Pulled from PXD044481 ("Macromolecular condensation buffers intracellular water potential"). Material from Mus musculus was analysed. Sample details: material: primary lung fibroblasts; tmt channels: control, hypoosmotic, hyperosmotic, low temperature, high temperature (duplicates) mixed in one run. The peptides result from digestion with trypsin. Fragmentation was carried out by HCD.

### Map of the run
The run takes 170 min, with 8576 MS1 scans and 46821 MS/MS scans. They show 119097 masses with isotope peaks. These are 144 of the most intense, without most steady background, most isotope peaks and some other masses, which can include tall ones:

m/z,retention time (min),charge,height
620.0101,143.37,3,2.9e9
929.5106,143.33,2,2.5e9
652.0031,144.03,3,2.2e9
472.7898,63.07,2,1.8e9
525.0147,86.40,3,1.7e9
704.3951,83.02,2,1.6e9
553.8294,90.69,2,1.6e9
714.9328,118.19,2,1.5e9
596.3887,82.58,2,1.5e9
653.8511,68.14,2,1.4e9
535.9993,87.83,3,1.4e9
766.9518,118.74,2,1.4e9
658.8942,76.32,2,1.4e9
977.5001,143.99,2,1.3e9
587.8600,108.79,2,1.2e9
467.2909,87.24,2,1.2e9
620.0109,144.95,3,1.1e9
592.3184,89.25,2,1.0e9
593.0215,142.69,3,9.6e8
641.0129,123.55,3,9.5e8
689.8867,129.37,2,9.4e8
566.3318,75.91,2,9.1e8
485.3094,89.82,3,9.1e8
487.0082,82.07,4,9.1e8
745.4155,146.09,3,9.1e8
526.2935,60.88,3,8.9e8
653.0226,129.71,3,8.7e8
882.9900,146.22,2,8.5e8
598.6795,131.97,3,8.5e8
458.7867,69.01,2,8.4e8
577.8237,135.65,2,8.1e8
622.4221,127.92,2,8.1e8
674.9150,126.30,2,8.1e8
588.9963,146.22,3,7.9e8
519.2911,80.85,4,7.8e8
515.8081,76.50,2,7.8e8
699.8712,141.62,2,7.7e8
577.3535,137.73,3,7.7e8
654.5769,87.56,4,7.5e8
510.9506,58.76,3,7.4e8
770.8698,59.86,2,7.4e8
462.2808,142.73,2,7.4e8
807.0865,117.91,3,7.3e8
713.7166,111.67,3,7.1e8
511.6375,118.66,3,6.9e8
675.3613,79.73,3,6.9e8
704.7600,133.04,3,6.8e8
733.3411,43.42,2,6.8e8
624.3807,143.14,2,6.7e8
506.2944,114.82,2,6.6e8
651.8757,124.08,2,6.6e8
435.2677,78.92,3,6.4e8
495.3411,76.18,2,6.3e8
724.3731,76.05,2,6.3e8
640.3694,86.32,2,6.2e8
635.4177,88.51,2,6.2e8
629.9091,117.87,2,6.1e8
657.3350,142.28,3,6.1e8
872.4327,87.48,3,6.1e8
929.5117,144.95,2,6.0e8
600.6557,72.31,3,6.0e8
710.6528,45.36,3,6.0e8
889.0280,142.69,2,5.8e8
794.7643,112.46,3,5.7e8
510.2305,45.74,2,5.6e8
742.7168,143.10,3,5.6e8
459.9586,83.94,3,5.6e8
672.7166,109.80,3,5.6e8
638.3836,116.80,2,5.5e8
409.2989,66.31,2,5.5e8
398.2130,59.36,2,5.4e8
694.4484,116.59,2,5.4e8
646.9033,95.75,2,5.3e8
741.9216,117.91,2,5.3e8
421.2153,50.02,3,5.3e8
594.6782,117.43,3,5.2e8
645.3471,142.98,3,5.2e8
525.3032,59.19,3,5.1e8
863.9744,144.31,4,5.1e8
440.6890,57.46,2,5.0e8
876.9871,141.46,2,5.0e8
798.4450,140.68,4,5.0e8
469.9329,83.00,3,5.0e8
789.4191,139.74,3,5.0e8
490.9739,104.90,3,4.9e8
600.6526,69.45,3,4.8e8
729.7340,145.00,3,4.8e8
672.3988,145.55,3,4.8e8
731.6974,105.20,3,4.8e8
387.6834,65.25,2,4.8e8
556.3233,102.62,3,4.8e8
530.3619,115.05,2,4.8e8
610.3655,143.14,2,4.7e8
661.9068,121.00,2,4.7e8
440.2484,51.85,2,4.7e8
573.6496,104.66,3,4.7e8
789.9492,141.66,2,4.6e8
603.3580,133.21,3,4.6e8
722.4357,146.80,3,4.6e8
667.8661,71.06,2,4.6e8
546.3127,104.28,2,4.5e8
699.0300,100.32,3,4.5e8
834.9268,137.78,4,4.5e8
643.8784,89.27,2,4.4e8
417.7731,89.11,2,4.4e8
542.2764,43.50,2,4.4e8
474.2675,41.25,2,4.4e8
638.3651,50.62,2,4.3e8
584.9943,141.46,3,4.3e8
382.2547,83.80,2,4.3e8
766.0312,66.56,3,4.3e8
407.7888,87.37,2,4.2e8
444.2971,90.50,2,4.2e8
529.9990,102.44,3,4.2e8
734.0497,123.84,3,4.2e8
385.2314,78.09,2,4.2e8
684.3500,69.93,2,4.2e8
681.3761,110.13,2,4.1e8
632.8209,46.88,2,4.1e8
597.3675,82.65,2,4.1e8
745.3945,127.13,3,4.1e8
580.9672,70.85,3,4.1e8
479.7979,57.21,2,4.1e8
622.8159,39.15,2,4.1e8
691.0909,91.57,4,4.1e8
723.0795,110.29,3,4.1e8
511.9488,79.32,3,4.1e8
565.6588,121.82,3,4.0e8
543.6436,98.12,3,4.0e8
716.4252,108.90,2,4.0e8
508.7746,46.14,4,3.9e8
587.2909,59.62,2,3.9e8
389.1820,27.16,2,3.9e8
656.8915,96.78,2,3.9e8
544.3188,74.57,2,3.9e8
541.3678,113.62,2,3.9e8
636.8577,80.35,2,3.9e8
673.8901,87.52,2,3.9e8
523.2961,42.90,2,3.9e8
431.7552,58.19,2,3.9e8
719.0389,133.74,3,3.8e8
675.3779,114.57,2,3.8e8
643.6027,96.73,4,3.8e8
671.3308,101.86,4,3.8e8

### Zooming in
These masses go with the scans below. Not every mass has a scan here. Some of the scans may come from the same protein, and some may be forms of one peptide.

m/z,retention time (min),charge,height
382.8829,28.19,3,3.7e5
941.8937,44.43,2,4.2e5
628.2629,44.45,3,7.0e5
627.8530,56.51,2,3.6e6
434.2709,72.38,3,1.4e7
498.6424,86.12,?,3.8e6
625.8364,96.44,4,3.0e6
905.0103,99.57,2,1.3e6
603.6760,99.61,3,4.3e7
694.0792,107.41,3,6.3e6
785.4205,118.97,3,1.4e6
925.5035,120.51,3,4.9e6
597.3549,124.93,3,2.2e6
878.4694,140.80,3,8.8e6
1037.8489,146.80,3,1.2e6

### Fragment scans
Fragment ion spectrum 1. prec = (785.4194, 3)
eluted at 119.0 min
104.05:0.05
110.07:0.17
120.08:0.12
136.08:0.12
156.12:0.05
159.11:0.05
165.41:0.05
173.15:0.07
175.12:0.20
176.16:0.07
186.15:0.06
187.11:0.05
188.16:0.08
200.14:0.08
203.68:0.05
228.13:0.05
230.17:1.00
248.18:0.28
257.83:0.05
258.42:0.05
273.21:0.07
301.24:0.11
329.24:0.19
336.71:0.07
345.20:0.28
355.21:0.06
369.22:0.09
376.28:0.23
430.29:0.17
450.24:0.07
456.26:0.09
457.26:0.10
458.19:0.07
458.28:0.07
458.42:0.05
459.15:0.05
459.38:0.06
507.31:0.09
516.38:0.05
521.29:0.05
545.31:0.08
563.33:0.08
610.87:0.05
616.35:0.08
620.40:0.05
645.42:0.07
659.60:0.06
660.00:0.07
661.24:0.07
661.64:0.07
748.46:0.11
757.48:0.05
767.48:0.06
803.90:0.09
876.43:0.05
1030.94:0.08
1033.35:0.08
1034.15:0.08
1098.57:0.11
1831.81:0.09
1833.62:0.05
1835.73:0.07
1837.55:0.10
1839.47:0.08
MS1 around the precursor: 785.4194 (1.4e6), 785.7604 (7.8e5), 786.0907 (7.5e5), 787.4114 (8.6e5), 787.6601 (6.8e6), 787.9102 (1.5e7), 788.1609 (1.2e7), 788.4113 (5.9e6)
Peptide candidates: {"[+229.1629]-DISAMEEEK[+229.1629]DQLMK[+229.1629]": 0.99}
From: Intraflagellar transport protein 81 homolog (Ift81, O35594)
Annotated peaks: imm. M 104.05, tag ion 230.17, b1+ 345.20, y1+ 376.28, a2+ 430.29, b2+ 458.28, y2+ 507.31, b3+ 545.31, y6++ 610.87, b4+ 616.35, y3+ 620.40, y4+ 748.46, b10++ 803.90, b6+ 876.43

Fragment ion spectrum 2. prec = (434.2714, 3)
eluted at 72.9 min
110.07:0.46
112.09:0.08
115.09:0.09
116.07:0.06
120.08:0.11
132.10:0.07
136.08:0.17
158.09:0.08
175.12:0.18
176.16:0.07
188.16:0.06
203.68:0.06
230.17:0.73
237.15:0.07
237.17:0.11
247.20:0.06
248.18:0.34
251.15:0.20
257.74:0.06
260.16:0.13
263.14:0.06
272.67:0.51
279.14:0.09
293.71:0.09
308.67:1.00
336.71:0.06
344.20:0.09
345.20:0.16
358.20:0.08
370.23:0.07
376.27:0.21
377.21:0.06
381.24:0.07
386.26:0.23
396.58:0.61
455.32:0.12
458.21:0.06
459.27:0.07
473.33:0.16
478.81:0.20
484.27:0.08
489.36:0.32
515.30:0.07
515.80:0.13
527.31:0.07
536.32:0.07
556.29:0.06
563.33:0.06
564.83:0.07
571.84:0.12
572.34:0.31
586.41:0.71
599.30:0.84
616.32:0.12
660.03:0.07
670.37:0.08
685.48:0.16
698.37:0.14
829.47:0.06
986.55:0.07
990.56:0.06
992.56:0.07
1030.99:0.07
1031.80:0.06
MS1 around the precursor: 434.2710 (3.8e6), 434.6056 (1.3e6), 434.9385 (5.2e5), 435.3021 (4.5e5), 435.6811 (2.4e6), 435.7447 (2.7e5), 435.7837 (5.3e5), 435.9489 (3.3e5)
Peptide candidates: {"[+229.1629]-DRDVPK[+229.1629]L": 0.99}
From: Protein HTATIP2 (Htatip2, Q9Z2G9)
Annotated peaks: imm. R-NH3 112.09, y1+ 132.10, tag ion 230.17, b2++ 251.15, y3++ 293.71, b3++ 308.67, b1+ 345.20, b4++ 358.20, y6++ 478.81, b2-NH3+ 484.27, y2+ 489.36, y3+ 586.41, b3-NH3+ 599.30, b3+ 616.32, y4+ 685.48, b4-NH3+ 698.37

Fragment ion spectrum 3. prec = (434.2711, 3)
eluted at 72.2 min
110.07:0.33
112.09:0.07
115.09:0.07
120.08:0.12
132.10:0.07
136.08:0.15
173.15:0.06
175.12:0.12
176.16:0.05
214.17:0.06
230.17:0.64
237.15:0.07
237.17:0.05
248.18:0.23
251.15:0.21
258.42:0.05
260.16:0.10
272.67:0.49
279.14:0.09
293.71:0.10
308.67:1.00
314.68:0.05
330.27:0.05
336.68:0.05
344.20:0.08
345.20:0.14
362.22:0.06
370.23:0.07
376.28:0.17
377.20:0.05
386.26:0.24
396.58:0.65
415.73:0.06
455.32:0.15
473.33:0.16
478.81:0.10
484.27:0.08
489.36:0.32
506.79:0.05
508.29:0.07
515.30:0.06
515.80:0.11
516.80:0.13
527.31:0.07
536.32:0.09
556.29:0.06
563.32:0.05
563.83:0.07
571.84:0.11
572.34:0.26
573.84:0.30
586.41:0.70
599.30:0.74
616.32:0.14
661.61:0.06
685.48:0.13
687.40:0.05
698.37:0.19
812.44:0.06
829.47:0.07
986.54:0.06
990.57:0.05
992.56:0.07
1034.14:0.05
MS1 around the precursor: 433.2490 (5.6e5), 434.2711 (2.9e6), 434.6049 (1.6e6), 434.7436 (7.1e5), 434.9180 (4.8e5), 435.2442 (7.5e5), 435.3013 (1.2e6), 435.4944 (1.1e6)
The same precursor as scan 2. Shared peaks include that scan's b3+, b3++, y1+, y2+, y3+, y3++, y4+ and y6++.
Peptide candidates: {"[+229.1629]-DRDVPK[+229.1629]L": 0.99}
From: Protein HTATIP2 (Htatip2, Q9Z2G9)
Annotated peaks: imm. R-NH3 112.09, y1+ 132.10, tag ion 230.17, b2++ 251.15, y3++ 293.71, b3++ 308.67, b1+ 345.20, y6++ 478.81, b2-NH3+ 484.27, y2+ 489.36, y3+ 586.41, b3-NH3+ 599.30, b3+ 616.32, y4+ 685.48, b4-NH3+ 698.37, b5+ 812.44

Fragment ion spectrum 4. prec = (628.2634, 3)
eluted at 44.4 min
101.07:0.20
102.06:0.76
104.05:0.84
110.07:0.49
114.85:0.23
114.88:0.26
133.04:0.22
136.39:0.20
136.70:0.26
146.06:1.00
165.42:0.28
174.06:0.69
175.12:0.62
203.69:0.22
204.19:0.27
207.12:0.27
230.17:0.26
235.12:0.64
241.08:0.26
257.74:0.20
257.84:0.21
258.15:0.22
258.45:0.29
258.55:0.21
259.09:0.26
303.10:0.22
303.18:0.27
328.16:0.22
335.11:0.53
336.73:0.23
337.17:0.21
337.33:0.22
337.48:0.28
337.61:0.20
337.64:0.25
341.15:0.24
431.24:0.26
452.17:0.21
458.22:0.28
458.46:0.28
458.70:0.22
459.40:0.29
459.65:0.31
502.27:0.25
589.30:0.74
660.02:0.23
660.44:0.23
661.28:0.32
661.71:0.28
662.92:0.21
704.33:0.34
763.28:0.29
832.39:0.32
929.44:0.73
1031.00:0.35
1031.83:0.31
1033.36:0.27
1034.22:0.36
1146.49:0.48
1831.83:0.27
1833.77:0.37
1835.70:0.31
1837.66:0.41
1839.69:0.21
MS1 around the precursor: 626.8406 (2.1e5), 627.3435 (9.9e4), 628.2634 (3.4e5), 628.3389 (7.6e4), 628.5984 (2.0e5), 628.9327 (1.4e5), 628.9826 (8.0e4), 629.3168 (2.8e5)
Peptide candidates: {"[+42.0106]-MEEAPHGC[+57.0215]PGADSAQAGR": 0.99}
From: Cytosolic Fe-S cluster assembly factor NUBP1 (Nubp1, Q9R060)
Annotated peaks: imm. Q 101.07, imm. E 102.06, imm. M 104.05, imm. H 110.07, imm. C(cam) 133.04, a1+ 146.06, b1+ 174.06, y1+ 175.12, b2+ 303.10, y3+ 303.18, internal AQAG 328.16, internal PGAD 341.15, y4+ 431.24, internal PHGC[+57.0215] 452.17, y5+ 502.27, y6+ 589.30, y7+ 704.33, y9+ 832.39, y10+ 929.44, y12+ 1146.49

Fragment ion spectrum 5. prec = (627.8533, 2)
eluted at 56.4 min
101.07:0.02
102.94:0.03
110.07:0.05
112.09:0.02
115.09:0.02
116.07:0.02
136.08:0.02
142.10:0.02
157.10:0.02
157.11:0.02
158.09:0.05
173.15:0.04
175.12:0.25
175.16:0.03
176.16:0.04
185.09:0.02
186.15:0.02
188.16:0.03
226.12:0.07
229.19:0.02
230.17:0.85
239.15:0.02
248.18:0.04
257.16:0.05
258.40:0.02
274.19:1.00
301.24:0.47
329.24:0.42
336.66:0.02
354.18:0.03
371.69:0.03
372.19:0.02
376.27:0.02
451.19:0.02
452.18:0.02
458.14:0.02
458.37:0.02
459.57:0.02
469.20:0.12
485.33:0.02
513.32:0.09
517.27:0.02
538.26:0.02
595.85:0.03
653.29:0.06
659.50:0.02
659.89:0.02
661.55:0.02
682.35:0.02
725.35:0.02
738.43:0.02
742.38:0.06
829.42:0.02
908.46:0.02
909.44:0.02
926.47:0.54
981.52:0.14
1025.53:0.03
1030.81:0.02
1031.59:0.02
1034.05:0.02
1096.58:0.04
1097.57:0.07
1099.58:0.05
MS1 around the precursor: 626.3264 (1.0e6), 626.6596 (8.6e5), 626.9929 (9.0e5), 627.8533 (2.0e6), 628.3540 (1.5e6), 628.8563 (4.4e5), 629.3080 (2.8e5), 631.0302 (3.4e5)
Peptide candidates: {"[+229.1629]-VPSPQGADVR": 0.99}
From: Serine/threonine-protein kinase ULK1 (Ulk1, O70405)
Annotated peaks: imm. Q 101.07, imm. R-NH3 112.09, internal PS-CO 157.10, y1-H2O+ 157.11, y1-NH3+ 158.09, y1+ 175.12, internal PS 185.09, internal PQ 226.12, tag ion 230.17, y2-NH3+ 257.16, y2+ 274.19, a1+ 301.24, b1+ 329.24, internal PQGA 354.18, y7++ 371.69, y3-NH3+ 372.19, internal PQGAD 469.20, a3+ 485.33, b3+ 513.32, y5+ 517.27, internal PSPQGA 538.26, y7-NH3+ 725.35, b5+ 738.43, y7+ 742.38, y8+ 829.42, y9-H2O+ 908.46, y9-NH3+ 909.44, y9+ 926.47, b8+ 981.52

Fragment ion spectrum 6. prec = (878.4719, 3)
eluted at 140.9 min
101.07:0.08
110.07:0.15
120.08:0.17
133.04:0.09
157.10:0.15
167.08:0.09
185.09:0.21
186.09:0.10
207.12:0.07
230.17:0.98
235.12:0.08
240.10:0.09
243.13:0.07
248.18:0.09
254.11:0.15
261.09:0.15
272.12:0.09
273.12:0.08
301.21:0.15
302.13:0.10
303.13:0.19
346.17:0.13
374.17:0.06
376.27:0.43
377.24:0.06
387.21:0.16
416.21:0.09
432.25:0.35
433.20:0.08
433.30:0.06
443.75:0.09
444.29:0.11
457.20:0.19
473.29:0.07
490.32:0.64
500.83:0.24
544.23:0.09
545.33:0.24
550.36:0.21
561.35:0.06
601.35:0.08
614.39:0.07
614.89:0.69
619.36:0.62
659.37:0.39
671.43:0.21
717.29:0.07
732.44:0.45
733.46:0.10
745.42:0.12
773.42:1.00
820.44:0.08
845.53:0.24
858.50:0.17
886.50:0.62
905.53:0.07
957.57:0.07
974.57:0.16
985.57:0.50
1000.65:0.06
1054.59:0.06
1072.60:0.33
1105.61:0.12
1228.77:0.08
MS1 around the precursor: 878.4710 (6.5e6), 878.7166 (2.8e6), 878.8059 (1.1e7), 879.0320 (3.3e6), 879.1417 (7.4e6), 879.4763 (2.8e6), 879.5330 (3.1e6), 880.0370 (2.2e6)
Peptide candidates: {"[+229.1629]-AMLNNLVSPSSGQMELLENK[+229.1629]": 0.99}
From: Protein HTATIP2 (Htatip2, Q9Z2G9)
Annotated peaks: imm. Q 101.07, internal SP-CO 157.10, internal SP-H2O 167.08, internal SP 185.09, internal GQ 186.09, tag ion 230.17, internal EL 243.13, internal SPS-H2O 254.11, internal ME 261.09, internal SPS 272.12, internal SGQ 273.12, b1+ 301.21, internal MEL 374.17, y1+ 376.27, b2+ 432.25, internal PSSGQ 457.20, y2-NH3+ 473.29, y2+ 490.32, b3+ 545.33, y3-H2O+ 601.35, y3+ 619.36, b4+ 659.37, y4+ 732.44, a5+ 745.42, b5+ 773.42, y5+ 845.53, a6+ 858.50, b6+ 886.50, a7+ 957.57, y6+ 974.57, b7+ 985.57, b8-H2O+ 1054.59, b8+ 1072.60, y7+ 1105.61

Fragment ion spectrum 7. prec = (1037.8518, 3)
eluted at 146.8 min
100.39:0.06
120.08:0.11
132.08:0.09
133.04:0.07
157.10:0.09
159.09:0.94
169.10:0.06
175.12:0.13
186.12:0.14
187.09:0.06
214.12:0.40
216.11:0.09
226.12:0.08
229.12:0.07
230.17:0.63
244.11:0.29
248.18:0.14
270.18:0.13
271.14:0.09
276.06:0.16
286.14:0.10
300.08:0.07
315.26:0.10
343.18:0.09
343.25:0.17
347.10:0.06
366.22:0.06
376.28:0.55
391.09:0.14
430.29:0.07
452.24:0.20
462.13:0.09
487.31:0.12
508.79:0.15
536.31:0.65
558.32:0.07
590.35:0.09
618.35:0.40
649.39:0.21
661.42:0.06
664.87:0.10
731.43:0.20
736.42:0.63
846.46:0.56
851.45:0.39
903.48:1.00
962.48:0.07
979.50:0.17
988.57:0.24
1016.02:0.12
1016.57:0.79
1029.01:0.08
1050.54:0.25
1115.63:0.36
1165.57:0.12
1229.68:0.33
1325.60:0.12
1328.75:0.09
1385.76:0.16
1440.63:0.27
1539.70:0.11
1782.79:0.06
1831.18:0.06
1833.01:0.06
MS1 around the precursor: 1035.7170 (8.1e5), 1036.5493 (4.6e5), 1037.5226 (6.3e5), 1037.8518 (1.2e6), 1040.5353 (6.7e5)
Peptide candidates: {"[+229.1629]-LSGMLDGLVNVGWVDC[+57.0215]DAQDSLC[+57.0215]K[+229.1629] picked at isotope +1": 0.99}
From: DnaJ homolog subfamily C member 10 (Dnajc10, Q9DC23)
Annotated peaks: imm. C(cam) 133.04, internal VG 157.10, imm. W 159.09, internal VN-CO 186.12, internal VN 214.12, internal GW-CO 216.11, internal LD 229.12, tag ion 230.17, internal GW 244.11, internal GLV 270.18, internal NVG 271.14, internal DC[+57.0215] 276.06, internal LDG 286.14, a1+ 315.26, internal VGW 343.18, b1+ 343.25, internal C[+57.0215]DA 347.10, y1+ 376.28, internal DC[+57.0215]D 391.09, b2+ 430.29, internal DC[+57.0215]DA 462.13, b3+ 487.31, y2+ 536.31, a4+ 590.35, b4+ 618.35, y3+ 649.39, b5+ 731.43, y4+ 736.42, b6+ 846.46, y5+ 851.45, b7+ 903.48, y6-NH3+ 962.48, y6+ 979.50, a8+ 988.57, b8+ 1016.57, y7+ 1050.54, b9+ 1115.63, y8+ 1165.57, b10+ 1229.68, y9+ 1325.60, b11+ 1328.75, b12+ 1385.76, y10+ 1440.63, y11+ 1539.70, y13+ 1782.79

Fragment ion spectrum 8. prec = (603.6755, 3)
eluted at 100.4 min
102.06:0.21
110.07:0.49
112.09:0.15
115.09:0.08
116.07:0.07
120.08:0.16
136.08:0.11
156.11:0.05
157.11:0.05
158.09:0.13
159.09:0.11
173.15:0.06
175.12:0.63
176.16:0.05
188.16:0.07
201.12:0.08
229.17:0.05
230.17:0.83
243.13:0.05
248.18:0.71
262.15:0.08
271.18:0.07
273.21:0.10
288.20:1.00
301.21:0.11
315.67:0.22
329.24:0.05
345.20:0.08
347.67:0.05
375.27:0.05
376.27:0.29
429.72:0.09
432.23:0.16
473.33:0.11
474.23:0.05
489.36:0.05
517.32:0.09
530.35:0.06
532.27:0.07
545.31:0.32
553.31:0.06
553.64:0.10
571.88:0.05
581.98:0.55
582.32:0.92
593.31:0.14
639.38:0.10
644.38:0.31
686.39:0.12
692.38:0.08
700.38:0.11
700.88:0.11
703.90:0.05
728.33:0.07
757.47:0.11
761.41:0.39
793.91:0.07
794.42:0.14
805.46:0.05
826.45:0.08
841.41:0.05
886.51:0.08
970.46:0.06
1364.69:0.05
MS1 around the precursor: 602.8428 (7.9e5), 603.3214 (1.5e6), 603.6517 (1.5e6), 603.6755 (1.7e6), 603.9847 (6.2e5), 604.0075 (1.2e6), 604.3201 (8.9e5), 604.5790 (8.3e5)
Peptide candidates: {"[+229.1629]-AYEVLK[+229.1629]DEDLR": 0.99}
From: DnaJ homolog subfamily C member 10 (Dnajc10, Q9DC23)
Annotated peaks: imm. E 102.06, imm. R-NH3 112.09, imm. Y 136.08, y1-H2O+ 157.11, y1-NH3+ 158.09, y1+ 175.12, tag ion 230.17, y2-NH3+ 271.18, a1+ 273.21, y2+ 288.20, b1+ 301.21, y4+ 532.27, b3+ 593.31, b7++ 639.38, b4+ 692.38, b8++ 703.90, b9++ 761.41, b5+ 805.46

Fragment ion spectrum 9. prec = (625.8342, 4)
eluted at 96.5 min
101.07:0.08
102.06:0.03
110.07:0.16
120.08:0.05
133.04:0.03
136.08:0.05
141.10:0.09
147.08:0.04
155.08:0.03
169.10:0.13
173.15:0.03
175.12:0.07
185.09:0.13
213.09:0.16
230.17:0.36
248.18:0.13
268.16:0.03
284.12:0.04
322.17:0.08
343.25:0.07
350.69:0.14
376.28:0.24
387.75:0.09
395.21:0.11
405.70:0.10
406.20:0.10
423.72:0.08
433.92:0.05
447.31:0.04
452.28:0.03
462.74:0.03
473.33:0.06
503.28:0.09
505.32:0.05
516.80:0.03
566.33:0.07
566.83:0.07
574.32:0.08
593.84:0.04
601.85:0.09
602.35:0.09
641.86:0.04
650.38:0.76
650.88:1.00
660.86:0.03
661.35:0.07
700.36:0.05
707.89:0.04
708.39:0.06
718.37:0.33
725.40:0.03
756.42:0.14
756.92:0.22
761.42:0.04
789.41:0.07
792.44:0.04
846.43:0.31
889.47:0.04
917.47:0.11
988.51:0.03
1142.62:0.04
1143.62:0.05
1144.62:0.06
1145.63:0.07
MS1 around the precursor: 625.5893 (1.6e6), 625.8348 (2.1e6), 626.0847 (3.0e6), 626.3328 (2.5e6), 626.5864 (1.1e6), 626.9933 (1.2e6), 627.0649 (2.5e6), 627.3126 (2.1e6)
Peptide candidates: {"[+229.1629]-LC[+57.0215]ASGAGAAPDPAVEEIREK[+229.1629] picked at isotope +1": 0.90}
From: Cytosolic Fe-S cluster assembly factor NUBP1 (Nubp1, Q9R060)
Annotated peaks: imm. E 102.06, imm. C(cam) 133.04, tag ion 230.17, internal PAV 268.16, internal APD 284.12, b1+ 343.25, y1+ 376.28, y4++ 387.75, y9+++ 433.92, y5++ 452.28, b2+ 503.28, y2+ 505.32, y6++ 516.80, y7++ 566.33, y7++ isotope 566.83, b3+ 574.32, y8++ 601.85, y8++ isotope 602.35, y9-NH3++ 641.86, y9++ 650.38, y9++ isotope 650.88, b4+ 661.35, b5-H2O+ 700.36, y10++ 707.89, y10++ isotope 708.39, b5+ 718.37, y11++ 756.42, y11++ isotope 756.92, a6+ 761.42, b6+ 789.41, b7+ 846.43, a8+ 889.47, b8+ 917.47, b9+ 988.51

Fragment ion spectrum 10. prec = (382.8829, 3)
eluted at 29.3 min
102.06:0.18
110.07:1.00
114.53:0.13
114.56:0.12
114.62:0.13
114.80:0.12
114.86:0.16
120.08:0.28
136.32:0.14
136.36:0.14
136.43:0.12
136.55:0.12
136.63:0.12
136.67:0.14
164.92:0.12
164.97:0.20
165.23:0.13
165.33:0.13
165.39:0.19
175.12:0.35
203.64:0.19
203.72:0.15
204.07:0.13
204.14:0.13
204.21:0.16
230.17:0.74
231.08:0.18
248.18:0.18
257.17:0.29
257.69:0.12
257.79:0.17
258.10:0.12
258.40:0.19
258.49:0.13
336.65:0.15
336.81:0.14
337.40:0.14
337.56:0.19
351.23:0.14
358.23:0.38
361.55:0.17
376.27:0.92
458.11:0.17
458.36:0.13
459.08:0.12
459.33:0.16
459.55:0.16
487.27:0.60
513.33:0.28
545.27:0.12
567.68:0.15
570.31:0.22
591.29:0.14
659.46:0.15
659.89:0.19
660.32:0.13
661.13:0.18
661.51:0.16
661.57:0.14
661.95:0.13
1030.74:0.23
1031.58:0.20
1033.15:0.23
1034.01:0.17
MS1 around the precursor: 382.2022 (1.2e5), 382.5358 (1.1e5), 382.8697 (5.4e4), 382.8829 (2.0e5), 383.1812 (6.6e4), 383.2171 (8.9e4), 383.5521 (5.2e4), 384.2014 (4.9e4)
Peptide candidates: unidentified

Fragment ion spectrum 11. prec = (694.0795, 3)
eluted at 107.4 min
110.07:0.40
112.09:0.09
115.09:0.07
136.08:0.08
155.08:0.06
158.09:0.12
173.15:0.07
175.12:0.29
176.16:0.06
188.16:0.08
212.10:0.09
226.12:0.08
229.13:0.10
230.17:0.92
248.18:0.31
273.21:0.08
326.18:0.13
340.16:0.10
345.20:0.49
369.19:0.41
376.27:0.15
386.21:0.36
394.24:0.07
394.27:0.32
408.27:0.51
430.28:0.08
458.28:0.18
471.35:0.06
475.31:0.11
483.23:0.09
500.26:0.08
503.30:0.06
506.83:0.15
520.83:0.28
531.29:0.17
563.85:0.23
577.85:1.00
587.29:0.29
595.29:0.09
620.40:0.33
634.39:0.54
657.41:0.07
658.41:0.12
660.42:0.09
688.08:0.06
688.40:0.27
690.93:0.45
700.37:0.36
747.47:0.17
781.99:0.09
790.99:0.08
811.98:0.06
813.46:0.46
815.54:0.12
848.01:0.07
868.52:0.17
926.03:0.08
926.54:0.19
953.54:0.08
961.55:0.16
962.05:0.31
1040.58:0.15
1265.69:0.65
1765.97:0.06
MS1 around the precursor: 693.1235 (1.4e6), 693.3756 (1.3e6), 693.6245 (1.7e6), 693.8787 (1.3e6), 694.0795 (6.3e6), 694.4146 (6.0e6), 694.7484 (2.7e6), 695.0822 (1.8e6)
Peptide candidates: {"[+229.1629]-DLK[+229.1629]PQNILLSNPGGR": 0.99}
From: Serine/threonine-protein kinase ULK1 (Ulk1, O70405)
Annotated peaks: imm. R-NH3 112.09, internal PG 155.08, y1-NH3+ 158.09, y1+ 175.12, internal NP 212.10, internal PQ 226.12, tag ion 230.17, internal PQN 340.16, b1+ 345.20, y4-NH3+ 369.19, y4+ 386.21, b3++ 408.27, a2+ 430.28, b2+ 458.28, internal LK[+229.1629] 471.35, y5-NH3+ 483.23, y5+ 500.26, b5++ 520.83, b6++ 577.85, y6+ 587.29, b7++ 634.39, p-H2O+++ 688.08, p-NH3+++ 688.40, b8++ 690.93, y7+ 700.37, b9++ 747.47, b10-H2O++ 781.99, b10++ 790.99, y13++ 811.98, y8+ 813.46, b3+ 815.54, b11++ 848.01, y14++ 868.52, y9+ 926.54, y10+ 1040.58, y12+ 1265.69

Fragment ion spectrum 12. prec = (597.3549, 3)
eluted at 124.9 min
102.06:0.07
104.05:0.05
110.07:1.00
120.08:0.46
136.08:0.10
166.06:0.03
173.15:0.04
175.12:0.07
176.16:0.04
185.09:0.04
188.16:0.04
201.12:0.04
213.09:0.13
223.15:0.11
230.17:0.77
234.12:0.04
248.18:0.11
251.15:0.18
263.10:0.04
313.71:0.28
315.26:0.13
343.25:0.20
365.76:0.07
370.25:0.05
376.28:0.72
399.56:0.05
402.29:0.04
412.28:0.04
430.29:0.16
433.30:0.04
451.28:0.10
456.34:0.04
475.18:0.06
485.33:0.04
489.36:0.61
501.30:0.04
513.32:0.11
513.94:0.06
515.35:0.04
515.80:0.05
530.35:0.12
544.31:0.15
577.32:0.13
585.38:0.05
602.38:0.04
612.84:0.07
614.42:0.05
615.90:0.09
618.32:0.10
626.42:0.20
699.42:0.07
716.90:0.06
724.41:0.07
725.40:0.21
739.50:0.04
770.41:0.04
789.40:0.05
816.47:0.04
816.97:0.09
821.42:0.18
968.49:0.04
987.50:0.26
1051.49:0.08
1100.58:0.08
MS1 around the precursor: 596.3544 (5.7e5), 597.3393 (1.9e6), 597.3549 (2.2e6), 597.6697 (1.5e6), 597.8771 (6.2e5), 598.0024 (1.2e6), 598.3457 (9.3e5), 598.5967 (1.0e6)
Peptide candidates: {"[+229.1629]-LLENMTEVVRK[+229.1629]": 0.90}
From: Pyridoxal-dependent decarboxylase domain-containing protein 1 (Pdxdc1, Q99K01)
Annotated peaks: imm. E 102.06, imm. M 104.05, tag ion 230.17, a1+ 315.26, b1+ 343.25, y4++ 365.76, y1+ 376.28, y5++ 430.29, b2+ 456.34, y2-NH3+ 515.35, b3+ 585.38, y3-NH3+ 614.42, b4+ 699.42, y10++ 724.41
Probable second peptide in the scan: [+229.1629]-ISM[+15.9949]PDFDLHLK[+229.1629], charge 3, m/z 597.34; its peaks: y2+ 489.36, b3+ 577.32, y3+ 626.42, y4+ 739.50, b5+ 789.40, b7+ 1051.49

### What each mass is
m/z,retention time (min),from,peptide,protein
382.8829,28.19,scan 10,no label,-
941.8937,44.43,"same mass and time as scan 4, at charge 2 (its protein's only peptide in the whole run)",[+42.0106]-MEEAPHGC[+57.0215]PGADSAQAGR,Nubp1 (rests on one peptide)
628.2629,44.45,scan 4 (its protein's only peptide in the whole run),[+42.0106]-MEEAPHGC[+57.0215]PGADSAQAGR,Nubp1 (rests on one peptide)
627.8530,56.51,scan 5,[+229.1629]-VPSPQGADVR,Ulk1
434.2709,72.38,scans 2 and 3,[+229.1629]-DRDVPK[+229.1629]L,Htatip2
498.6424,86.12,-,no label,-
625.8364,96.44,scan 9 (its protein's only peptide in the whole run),[+229.1629]-LC[+57.0215]ASGAGAAPDPAVEEIREK[+229.1629] picked at isotope +1,Nubp1 (rests on one peptide)
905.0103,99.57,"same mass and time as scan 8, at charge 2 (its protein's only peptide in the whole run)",[+229.1629]-AYEVLK[+229.1629]DEDLR,Dnajc10 (rests on one peptide)
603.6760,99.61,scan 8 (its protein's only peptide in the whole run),[+229.1629]-AYEVLK[+229.1629]DEDLR,Dnajc10 (rests on one peptide)
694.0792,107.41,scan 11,[+229.1629]-DLK[+229.1629]PQNILLSNPGGR,Ulk1
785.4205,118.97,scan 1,[+229.1629]-DISAMEEEK[+229.1629]DQLMK[+229.1629],Ift81
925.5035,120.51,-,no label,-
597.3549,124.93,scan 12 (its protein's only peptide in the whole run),[+229.1629]-LLENMTEVVRK[+229.1629],Pdxdc1 (rests on one peptide)
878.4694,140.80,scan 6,[+229.1629]-AMLNNLVSPSSGQMELLENK[+229.1629],Htatip2
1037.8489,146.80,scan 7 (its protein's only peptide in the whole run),[+229.1629]-LSGMLDGLVNVGWVDC[+57.0215]DAQDSLC[+57.0215]K[+229.1629] picked at isotope +1,Dnajc10 (rests on one peptide)

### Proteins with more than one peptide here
- Scans 2, 3 and 6: 2 peptides of Protein HTATIP2 (Htatip2, Q9Z2G9). These scans cover residues 209-228 and 236-242 of its 242 residues.
- Scans 4 and 9: 2 peptides of Cytosolic Fe-S cluster assembly factor NUBP1 (Nubp1, Q9R060). These scans cover residues 1-18 and 30-49 of its 320 residues.
- Scans 5 and 11: 2 peptides of Serine/threonine-protein kinase ULK1 (Ulk1, O70405). These scans cover residues 138-152 and 519-528 of its 1051 residues.
- Scans 7 and 8: 2 peptides of DnaJ homolog subfamily C member 10 (Dnajc10, Q9DC23). These scans cover residues 83-93 and 279-302 of its 793 residues.